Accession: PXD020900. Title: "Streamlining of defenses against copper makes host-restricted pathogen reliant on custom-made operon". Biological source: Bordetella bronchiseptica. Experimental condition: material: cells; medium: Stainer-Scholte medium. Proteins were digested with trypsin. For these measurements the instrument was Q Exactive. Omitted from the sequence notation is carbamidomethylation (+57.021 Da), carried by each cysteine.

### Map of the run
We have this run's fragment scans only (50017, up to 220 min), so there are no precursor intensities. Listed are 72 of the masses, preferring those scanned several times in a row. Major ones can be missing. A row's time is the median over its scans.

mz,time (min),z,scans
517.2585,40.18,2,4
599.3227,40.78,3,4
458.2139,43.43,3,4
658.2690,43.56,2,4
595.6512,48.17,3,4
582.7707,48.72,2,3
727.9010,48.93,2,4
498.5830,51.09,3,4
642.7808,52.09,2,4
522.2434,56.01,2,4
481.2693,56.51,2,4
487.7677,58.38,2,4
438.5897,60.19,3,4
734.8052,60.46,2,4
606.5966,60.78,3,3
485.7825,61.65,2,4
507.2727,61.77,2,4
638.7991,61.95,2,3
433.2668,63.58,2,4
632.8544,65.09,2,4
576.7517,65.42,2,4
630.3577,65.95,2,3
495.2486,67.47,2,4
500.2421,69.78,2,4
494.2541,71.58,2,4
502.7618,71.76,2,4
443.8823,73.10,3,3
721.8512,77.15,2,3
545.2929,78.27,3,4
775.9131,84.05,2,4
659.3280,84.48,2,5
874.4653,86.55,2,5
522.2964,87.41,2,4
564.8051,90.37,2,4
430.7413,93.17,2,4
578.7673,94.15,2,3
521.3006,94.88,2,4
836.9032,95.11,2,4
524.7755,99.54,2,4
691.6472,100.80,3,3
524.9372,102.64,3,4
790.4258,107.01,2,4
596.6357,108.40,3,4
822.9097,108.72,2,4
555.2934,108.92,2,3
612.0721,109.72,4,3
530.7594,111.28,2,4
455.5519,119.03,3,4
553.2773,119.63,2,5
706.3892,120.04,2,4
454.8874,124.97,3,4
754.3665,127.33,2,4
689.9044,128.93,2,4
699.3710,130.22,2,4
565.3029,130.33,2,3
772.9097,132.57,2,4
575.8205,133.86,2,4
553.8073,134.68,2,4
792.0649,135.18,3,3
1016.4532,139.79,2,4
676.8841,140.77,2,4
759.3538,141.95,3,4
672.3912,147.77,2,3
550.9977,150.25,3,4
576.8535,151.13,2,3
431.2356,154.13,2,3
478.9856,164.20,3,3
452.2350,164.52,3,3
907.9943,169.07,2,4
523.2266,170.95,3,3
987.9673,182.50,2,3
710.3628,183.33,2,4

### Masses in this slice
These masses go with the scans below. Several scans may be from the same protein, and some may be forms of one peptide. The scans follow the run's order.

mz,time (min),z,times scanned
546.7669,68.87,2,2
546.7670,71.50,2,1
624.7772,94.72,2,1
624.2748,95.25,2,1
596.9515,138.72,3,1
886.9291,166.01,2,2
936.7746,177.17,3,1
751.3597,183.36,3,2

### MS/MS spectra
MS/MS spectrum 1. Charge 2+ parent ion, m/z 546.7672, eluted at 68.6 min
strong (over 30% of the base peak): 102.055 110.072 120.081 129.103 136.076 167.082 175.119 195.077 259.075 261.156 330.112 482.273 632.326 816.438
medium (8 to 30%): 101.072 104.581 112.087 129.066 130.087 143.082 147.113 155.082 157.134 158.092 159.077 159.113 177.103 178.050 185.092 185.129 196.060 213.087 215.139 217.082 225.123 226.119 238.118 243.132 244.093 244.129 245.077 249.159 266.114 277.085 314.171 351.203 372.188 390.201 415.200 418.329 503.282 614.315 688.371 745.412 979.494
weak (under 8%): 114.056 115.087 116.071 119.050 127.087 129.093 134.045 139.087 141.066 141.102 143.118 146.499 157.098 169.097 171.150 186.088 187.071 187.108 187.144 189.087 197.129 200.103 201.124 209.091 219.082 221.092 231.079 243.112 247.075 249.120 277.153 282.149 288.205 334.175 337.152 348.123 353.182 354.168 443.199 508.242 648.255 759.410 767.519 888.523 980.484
Annotated peaks: 147.113 [y(1)], 261.156 [y(2)], 390.201 [y(3)], 503.282 [y(4)], 632.326 [y(5)], 745.412 [y(6)], 277.085 [b(2)], 348.123 [b(3)], 129.103 [y(1)-H2O], 130.087 [y(1)-NH3], 244.129 [y(2)-NH3], 372.188 [y(3)-H2O], 614.315 [y(5)-H2O], 213.087 [b(2)-CH4SO], 259.075 [b(2)-H2O], 330.112 [b(3)-H2O], 443.199 [b(4)-H2O], 102.055 [a(1)], 314.171 [int(AIE)]
Suggested sequence: EM(ox)AIEIENK
Confidence: 99%
Other possibilities: -
Protein: Protein RecA (recA, P0A449)

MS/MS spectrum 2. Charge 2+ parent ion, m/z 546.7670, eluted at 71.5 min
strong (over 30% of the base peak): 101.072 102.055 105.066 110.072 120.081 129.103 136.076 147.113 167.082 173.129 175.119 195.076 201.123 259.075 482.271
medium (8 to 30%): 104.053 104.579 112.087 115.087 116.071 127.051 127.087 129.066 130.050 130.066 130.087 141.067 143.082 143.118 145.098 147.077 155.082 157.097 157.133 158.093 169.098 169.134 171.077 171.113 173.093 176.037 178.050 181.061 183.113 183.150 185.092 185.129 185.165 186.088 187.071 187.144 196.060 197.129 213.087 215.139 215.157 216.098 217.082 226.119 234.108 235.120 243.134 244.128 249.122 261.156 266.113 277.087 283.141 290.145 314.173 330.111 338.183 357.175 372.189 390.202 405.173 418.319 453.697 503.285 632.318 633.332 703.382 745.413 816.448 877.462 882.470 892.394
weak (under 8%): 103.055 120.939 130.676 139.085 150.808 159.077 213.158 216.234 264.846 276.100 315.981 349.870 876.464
The same precursor as scan 1, but 3 min later. Shared peaks include that scan's b(2), y(1), y(2), y(3), y(4), y(5) and y(6).
Annotated peaks: 147.113 [y(1)], 261.156 [y(2)], 390.202 [y(3)], 503.285 [y(4)], 632.318 [y(5)], 745.413 [y(6)], 816.448 [y(7)], 277.087 [b(2)], 129.103 [y(1)-H2O], 130.087 [y(1)-NH3], 244.128 [y(2)-NH3], 372.189 [y(3)-H2O], 213.087 [b(2)-CH4SO], 259.075 [b(2)-H2O], 330.111 [b(3)-H2O], 102.055 [a(1)], 104.053 [M immonium]
Suggested sequence: EM(ox)AIEIENK
Confidence: 99%
Other possibilities: -
Protein: Protein RecA (recA, P0A449)

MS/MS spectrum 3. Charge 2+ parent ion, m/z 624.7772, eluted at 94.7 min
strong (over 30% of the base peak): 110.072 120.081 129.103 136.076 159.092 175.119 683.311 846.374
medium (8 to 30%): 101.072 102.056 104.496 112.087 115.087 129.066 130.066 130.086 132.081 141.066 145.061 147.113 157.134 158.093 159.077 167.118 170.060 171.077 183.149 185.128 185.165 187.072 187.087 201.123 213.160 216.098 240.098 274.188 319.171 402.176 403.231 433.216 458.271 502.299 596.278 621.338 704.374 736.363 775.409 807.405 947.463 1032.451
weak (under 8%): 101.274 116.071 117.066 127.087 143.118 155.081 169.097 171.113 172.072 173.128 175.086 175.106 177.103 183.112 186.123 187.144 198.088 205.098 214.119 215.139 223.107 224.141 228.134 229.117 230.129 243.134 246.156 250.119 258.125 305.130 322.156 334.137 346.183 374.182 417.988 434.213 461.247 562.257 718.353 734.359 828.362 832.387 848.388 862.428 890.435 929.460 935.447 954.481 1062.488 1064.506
Annotated peaks: 175.119 [y(1)], 346.183 [y(3)], 433.216 [y(4)], 596.278 [y(5)], 683.311 [y(6)], 846.374 [y(7)], 1032.451 [y(8)], 145.061 [b(2)], 216.098 [b(3)], 402.176 [b(4)], 158.093 [y(1)-NH3], 828.362 [y(7)-H2O], 198.088 [b(3)-H2O], 117.066 [a(2)], 374.182 [a(4)], 112.087 [R-NH3 immonium], 136.076 [Y immonium], 159.092 [W immonium]
Suggested sequence: SGAWYSYSGNR picked at isotope +1
Confidence: 99%
Other possibilities: -
Protein: Protein RecA (recA, P0A449)

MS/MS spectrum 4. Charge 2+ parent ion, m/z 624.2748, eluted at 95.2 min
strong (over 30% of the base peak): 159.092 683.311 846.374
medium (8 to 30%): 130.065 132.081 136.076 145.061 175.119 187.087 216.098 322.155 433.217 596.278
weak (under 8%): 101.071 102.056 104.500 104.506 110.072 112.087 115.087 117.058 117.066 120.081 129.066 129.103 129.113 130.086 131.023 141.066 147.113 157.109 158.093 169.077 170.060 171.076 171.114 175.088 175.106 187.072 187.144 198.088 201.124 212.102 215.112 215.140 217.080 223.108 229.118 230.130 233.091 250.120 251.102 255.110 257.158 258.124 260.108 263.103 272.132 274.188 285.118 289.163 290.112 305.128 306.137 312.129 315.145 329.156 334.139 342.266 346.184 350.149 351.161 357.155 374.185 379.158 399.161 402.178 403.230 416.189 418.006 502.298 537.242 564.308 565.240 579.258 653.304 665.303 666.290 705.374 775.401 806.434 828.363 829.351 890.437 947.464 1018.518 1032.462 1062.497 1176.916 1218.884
Annotated peaks: 175.119 [y(1)], 289.163 [y(2)], 346.184 [y(3)], 433.217 [y(4)], 596.278 [y(5)], 683.311 [y(6)], 846.374 [y(7)], 1032.462 [y(8)], 145.061 [b(2)], 216.098 [b(3)], 402.178 [b(4)], 565.240 [b(5)], 157.109 [y(1)-H2O], 158.093 [y(1)-NH3], 272.132 [y(2)-NH3], 329.156 [y(3)-NH3], 416.189 [y(4)-NH3], 579.258 [y(5)-NH3], 665.303 [y(6)-H2O], 666.290 [y(6)-NH3], 828.363 [y(7)-H2O], 829.351 [y(7)-NH3], 198.088 [b(3)-H2O], 117.066 [a(2)], 374.185 [a(4)], 101.071 [int(GA-CO)], 129.066 [int(GA)], 223.108 [int(YS-CO)], 230.130 [int(AW-CO)], 233.091 [int(YS-H2O)], 251.102 [int(YS)], 258.124 [int(AW)], 315.145 [int(GAW)], 322.155 [int(WY-CO)], 350.149 [int(WY)], 112.087 [R-NH3 immonium], 129.113 [R immonium], 136.076 [Y immonium], 159.092 [W immonium]
Suggested sequence: SGAWYSYSGNR
Confidence: 99%
Other possibilities: -
Protein: Protein RecA (recA, P0A449)

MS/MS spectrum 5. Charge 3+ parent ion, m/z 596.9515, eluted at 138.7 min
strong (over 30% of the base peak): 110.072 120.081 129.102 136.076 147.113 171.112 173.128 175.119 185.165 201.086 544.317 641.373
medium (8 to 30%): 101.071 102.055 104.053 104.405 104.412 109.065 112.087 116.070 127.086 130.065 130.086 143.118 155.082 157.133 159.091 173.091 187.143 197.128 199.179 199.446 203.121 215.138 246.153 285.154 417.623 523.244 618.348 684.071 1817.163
Annotated peaks: 175.119 [y(1)], 246.153 [y(2)], 544.317 [y(5)], 641.373 [y(6)], 201.086 [b(2)], 173.091 [a(2)], 101.071 [Q immonium], 102.055 [E immonium], 104.053 [M immonium], 112.087 [R-NH3 immonium]
Suggested sequence: AEIEGEM(ox)GDSLPGLQAR
Confidence: 90%
Other possibilities: -
Protein: Protein RecA (recA, P0A449)

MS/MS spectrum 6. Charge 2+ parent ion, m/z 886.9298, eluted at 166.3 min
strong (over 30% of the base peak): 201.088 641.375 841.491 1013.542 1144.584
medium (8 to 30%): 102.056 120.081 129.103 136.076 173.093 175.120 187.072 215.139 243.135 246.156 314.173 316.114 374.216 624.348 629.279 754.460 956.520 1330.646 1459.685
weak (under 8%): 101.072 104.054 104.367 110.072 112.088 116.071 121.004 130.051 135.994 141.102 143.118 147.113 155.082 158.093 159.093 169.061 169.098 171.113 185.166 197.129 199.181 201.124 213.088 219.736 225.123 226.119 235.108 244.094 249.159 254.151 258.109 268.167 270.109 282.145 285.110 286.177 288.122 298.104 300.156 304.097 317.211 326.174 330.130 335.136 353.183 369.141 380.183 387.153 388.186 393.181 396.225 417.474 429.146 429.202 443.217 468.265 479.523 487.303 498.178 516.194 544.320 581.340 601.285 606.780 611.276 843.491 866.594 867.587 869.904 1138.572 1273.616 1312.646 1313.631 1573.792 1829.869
Compared with scan 5, this peptide measures about 15.99 Da lighter. Shared peaks include that scan's b(2), y(1), y(2), y(5) and y(6).
Annotated peaks: 175.120 [y(1)], 246.156 [y(2)], 374.216 [y(3)], 487.303 [y(4)], 544.320 [y(5)], 641.375 [y(6)], 754.460 [y(7)], 841.491 [y(8)], 956.520 [y(9)], 1013.542 [y(10)], 1144.584 [y(11)], 1273.616 [y(12)], 1330.646 [y(13)], 1459.685 [y(14)], 201.088 [b(2)], 314.173 [b(3)], 443.217 [b(4)], 629.279 [b(6)], 158.093 [y(1)-NH3], 624.348 [y(6)-NH3], 1312.646 [y(13)-H2O], 1313.631 [y(13)-NH3], 611.276 [b(6)-H2O], 173.093 [a(2)], 286.177 [a(3)], 601.285 [a(6)], 143.118 [int(GL-CO)], 155.082 [int(PG)], 169.061 [int(EG-H2O)], 171.113 [int(GL)], 187.072 [int(EG)], 201.124 [int(SL)], 215.139 [int(EI-CO)], 225.123 [int(EI-H2O)], 243.135 [int(EI)], 268.167 [int(LPG)], 282.145 [int(IEG-H2O)], 298.104 [int(EGE-H2O)], 300.156 [int(IEG)], 304.097 [int(MGD)], 316.114 [int(EGE)], 396.225 [int(PGLQ)], 429.202 [int(EIEG)], 101.072 [Q immonium], 102.056 [E immonium], 104.054 [M immonium], 112.088 [R-NH3 immonium]
Suggested sequence: AEIEGEMGDSLPGLQAR
Confidence: 99%
Other possibilities: -
Protein: Protein RecA (recA, P0A449)

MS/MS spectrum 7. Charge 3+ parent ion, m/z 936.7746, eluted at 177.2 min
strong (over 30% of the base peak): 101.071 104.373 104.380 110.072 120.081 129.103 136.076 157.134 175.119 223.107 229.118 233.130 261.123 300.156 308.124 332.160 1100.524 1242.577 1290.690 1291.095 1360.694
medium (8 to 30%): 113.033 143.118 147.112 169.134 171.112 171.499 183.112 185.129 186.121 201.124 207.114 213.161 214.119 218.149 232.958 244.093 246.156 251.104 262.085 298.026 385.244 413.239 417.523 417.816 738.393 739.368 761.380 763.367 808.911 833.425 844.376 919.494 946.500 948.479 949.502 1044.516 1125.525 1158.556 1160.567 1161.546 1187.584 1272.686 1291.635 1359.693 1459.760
Annotated peaks: none made
Suggested sequence: unknown

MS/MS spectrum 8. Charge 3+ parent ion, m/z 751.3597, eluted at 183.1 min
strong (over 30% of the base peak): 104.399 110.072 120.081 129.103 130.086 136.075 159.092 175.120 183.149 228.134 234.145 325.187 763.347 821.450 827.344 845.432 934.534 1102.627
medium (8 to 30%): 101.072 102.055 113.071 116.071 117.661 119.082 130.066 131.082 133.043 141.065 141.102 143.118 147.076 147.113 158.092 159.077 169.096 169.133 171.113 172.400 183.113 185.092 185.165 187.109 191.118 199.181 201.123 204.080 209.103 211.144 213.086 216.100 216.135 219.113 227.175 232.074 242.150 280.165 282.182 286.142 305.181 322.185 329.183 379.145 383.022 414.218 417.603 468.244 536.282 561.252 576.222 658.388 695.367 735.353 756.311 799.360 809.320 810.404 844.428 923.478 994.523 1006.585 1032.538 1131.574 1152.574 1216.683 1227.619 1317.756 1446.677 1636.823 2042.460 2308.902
Annotated peaks: 147.113 [y(1)], 234.145 [y(2)], 305.181 [y(3)], 468.244 [y(4)], 695.367 [y(6)], 810.404 [y(7)], 923.478 [y(8)], 994.523 [y(9)], 1131.574 [y(10)], 1446.677 [y(13)], 171.113 [b(2)], 228.134 [b(3)], 329.183 [b(4)], 129.103 [y(1)-H2O], 130.086 [y(1)-NH3], 216.135 [y(2)-H2O], 143.118 [a(2)], 216.100 [int(GGT)], 322.185 [int(HAL)], 379.145 [int(CAF)], 101.072 [Q immonium], 102.055 [E immonium], 110.072 [H immonium], 120.081 [F immonium], 133.043 [C(cam) immonium], 136.075 [Y immonium]
Suggested sequence: LGGTCAFVDAEHALDVQYASK
Confidence: 99%
Other possibilities: -
Protein: Protein RecA (recA, P0A449)
Likely also present: HAM(ox)ANTGGAPLNPALYLQLER [z=3] - 175.120 [y(1)], 209.103 [b(2)], 658.388 [y(5)], 756.311 [b(8)], 821.450 [y(6)], 827.344 [b(9)], 934.534 [y(7)], 1102.627 [y(9)]

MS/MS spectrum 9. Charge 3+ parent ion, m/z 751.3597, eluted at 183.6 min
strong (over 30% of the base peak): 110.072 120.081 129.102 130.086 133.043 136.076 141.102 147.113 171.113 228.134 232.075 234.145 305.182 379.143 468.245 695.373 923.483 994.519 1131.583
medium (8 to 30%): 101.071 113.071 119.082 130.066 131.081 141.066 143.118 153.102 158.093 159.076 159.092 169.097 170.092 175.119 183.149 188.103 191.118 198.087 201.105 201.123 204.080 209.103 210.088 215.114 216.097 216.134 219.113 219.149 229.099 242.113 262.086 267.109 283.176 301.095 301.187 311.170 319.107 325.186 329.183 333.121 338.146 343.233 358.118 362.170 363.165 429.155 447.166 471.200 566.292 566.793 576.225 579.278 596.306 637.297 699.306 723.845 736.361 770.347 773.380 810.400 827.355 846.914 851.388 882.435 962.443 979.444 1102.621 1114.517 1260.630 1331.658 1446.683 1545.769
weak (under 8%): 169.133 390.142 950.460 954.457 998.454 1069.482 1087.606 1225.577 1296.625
Same precursor as scan 8. Shared peaks include that scan's y(3), y(4), y(6), y(7), y(8), y(9), y(10) and y(13).
Annotated peaks: 147.113 [y(1)], 234.145 [y(2)], 305.182 [y(3)], 468.245 [y(4)], 596.306 [y(5)], 695.373 [y(6)], 810.400 [y(7)], 923.483 [y(8)], 994.519 [y(9)], 1131.583 [y(10)], 566.292 [y(10)²⁺], 1260.630 [y(11)], 1331.658 [y(12)], 1446.683 [y(13)], 723.845 [y(13)²⁺], 773.380 [y(14)²⁺], 846.914 [y(15)²⁺], 882.435 [y(16)²⁺], 962.443 [y(17)²⁺], 171.113 [b(2)], 228.134 [b(3)], 329.183 [b(4)], 129.102 [y(1)-H2O], 130.086 [y(1)-NH3], 216.134 [y(2)-H2O], 579.278 [y(5)-NH3], 153.102 [b(2)-H2O], 311.170 [b(4)-H2O], 471.200 [b(5)-H2O], 770.347 [b(15)-H2O²⁺], 143.118 [a(2)], 301.187 [a(4)], 131.081 [int(GT-CO)], 141.066 [int(GT-H2O)], 159.076 [int(GT)], 191.118 [int(AF-CO)], 198.087 [int(GGT-H2O)], 204.080 [int(CA-CO)], 209.103 [int(HA)], 216.097 [int(GGT)], 219.113 [int(AF)], 232.075 [int(CA)], 262.086 [int(TC)], 267.109 [int(EH)], 301.095 [int(GTC-H2O)], 319.107 [int(GTC)], 333.121 [int(TCA)], 338.146 [int(AEH)], 362.170 [int(FVD)], 363.165 [int(QYA)], 379.143 [int(CAF)], 390.142 [int(GTCA)], 101.071 [Q immonium], 110.072 [H immonium], 120.081 [F immonium], 133.043 [C(cam) immonium], 136.076 [Y immonium], 566.793 [y(10)²⁺+i]
Suggested sequence: LGGTCAFVDAEHALDVQYASK
Confidence: 99%
Other possibilities: -
Protein: Protein RecA (recA, P0A449)

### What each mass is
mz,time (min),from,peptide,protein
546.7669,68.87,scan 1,EM(ox)AIEIENK,recA
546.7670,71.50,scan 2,EM(ox)AIEIENK,recA
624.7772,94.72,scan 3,SGAWYSYSGNR picked at isotope +1,recA
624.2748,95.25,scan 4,SGAWYSYSGNR,recA
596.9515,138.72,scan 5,AEIEGEM(ox)GDSLPGLQAR,recA
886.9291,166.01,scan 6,AEIEGEMGDSLPGLQAR,recA
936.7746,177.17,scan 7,unknown,-
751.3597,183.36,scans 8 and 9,LGGTCAFVDAEHALDVQYASK,recA

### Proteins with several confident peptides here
- Scans 1, 2, 3, 4, 5, 6, 8 and 9: 4 peptides of Protein RecA (recA, P0A449). These scans cover residues 94-114, 161-177, 295-305 and 322-330 of its 353 residues.